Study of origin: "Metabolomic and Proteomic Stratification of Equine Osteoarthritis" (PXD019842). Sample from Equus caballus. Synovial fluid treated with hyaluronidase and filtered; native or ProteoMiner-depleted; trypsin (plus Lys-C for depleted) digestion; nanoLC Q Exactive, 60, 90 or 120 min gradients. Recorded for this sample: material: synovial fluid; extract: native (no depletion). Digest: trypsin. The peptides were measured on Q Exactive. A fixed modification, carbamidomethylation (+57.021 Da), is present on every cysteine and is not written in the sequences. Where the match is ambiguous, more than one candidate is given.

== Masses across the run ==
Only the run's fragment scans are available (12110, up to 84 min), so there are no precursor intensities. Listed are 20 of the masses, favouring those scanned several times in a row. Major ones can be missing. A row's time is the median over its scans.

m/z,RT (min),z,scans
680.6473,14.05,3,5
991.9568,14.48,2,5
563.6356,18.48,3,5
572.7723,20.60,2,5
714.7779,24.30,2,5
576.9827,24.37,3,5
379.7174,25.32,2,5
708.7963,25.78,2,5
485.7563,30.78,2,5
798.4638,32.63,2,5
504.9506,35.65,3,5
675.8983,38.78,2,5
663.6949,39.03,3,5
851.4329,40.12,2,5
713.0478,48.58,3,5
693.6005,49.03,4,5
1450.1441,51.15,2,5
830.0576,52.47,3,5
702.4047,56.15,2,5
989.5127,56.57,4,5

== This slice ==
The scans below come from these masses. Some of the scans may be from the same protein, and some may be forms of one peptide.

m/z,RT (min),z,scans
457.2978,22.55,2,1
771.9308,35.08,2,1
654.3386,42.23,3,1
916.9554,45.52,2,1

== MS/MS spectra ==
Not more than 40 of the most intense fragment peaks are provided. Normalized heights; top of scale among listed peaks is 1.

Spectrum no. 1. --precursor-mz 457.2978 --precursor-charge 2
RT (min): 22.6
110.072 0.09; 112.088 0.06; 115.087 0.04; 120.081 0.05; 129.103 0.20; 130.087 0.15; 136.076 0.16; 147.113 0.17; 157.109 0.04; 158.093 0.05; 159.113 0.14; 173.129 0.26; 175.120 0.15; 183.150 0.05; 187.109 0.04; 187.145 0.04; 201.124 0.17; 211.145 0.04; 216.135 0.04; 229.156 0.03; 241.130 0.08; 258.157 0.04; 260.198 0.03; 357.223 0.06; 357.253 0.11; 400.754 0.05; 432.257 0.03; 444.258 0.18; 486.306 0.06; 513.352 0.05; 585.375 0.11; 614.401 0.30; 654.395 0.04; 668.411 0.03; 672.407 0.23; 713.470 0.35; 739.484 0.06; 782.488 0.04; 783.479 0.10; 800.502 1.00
Interpreted peaks: 147.113 y1; 260.198 y2; 357.253 y3; 513.352 y4; 614.401 y5; 713.470 y6; 800.502 y7; 400.754 y7 2+; 201.124 b2; 654.395 b6; 129.103 y1-H2O; 130.087 y1-NH3; 782.488 y7-H2O; 783.479 y7-NH3; 173.129 a2; 159.113 int. SV-CO; 183.150 int. PL-CO; 187.109 int. SV; 211.145 int. PL; 258.157 int. TR; 357.223 int. VTR; 444.258 int. SVTR; 112.088 imm R-NH3
Possible sequences:
1. ISVTRPLK [0.99]
Source protein: Complement factor B (CFB, A0A3Q2IDD2)

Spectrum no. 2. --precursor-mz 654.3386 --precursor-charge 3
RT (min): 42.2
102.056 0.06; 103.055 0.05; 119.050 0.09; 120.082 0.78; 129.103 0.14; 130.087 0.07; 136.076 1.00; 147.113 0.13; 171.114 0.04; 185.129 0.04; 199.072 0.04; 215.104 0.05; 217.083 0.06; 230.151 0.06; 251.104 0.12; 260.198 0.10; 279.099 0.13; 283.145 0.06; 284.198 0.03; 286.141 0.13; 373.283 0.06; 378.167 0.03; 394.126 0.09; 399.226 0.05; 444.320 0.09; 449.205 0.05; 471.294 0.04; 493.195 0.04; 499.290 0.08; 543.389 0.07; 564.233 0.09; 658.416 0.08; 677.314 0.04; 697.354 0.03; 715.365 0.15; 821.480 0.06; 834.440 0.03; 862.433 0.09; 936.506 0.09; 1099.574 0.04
Interpreted peaks: 147.113 y1; 260.198 y2; 373.283 y3; 444.320 y4; 543.389 y5; 658.416 y6; 821.480 y7; 936.506 y8; 1099.574 y9; 499.290 b5; 715.365 b7; 862.433 b8; 129.103 y1-H2O; 130.087 y1-NH3; 697.354 b7-H2O; 471.294 a5; 834.440 a8; 171.114 int. GI; 185.129 int. AL; 199.072 int. SE-H2O; 215.104 int. DV; 217.083 int. SE; 251.104 int. YD-CO; 279.099 int. YD; 284.198 int. VAL; 286.141 int. DVA; 378.167 int. YDV; 394.126 int. DYD; 399.226 int. DVAL; 449.205 int. YDVA; 493.195 int. DYDV; 102.056 imm E; 120.082 imm F; 136.076 imm Y
Possible sequences:
1. KAEGISEFYDYDVALIK [0.99]
Source protein: Complement factor B (CFB, A0A3Q2IDD2)

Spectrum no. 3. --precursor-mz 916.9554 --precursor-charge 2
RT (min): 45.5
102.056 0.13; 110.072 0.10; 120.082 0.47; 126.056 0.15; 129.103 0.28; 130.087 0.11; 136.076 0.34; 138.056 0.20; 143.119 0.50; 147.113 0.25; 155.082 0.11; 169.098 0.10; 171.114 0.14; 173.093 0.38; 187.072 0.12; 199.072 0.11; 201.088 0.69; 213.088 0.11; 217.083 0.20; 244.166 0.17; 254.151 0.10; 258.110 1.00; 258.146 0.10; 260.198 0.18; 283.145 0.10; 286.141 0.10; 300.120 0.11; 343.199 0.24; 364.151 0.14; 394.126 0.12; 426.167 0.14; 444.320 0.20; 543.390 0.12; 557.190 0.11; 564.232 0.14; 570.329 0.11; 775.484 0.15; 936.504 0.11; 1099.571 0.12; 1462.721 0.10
Against scan 2, the neutral mass is about 128.10 Da lighter. Shared peaks include that scan's y1, y2, y4, y5, y8 and y9.
Interpreted peaks: 147.113 y1; 260.198 y2; 444.320 y4; 543.390 y5; 936.504 y8; 1099.571 y9; 1462.721 y12; 201.088 b2; 258.110 b3; 129.103 y1-H2O; 130.087 y1-NH3; 173.093 a2; 143.119 int. GI-CO; 171.114 int. GI; 187.072 int. EG; 199.072 int. SE-H2O; 217.083 int. SE; 258.146 int. GIS; 286.141 int. DVA; 364.151 int. SEF; 394.126 int. DYD; 426.167 int. FYD; 557.190 int. YDYD; 102.056 imm E; 120.082 imm F; 136.076 imm Y
Possible sequences:
1. AEGISEFYDYDVALIK [0.99]
Source protein: Complement factor B (CFB, A0A3Q2IDD2)

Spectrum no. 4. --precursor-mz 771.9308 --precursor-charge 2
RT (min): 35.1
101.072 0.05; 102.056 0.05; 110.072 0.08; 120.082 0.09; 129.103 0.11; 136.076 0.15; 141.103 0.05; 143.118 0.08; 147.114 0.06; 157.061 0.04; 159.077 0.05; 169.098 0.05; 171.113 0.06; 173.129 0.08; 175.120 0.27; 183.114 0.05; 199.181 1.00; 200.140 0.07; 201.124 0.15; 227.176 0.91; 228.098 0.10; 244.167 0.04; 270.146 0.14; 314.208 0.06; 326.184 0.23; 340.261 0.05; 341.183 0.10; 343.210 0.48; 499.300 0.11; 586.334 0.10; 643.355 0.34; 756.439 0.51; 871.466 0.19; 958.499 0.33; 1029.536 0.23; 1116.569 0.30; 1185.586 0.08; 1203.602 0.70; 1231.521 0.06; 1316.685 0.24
Interpreted peaks: 175.120 y1; 343.210 y3; 499.300 y5; 586.334 y6; 643.355 y7; 756.439 y8; 871.466 y9; 958.499 y10; 1029.536 y11; 1116.569 y12; 1203.602 y13; 1316.685 y14; 227.176 b2; 340.261 b3; 326.184 y3-NH3; 1185.586 y13-H2O; 199.181 a2; 141.103 int. PA-CO; 143.118 int. LG-CO; 159.077 int. SA; 169.098 int. PA; 171.113 int. LG; 173.129 int. IS-CO; 183.114 int. IS-H2O; 201.124 int. IS; 314.208 int. LIS; 341.183 int. SGVP
Possible sequences:
1. LLISSASN[Deamidated]LGSGVPAR [0.99]
Source protein: Ig-like domain-containing protein (F6TED1)

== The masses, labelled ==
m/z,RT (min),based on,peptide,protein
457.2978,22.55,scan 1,ISVTRPLK,CFB
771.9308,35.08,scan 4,LLISSASN[Deamidated]LGSGVPAR,Ig-like domain-containing protein (F6TED1)
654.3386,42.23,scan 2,KAEGISEFYDYDVALIK,CFB
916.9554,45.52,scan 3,AEGISEFYDYDVALIK,CFB

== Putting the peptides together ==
- Scans 1, 2 and 3: 3 peptides of Complement factor B (CFB, A0A3Q2IDD2). These scans cover residues 499-506 and 565-581 of its 768 residues.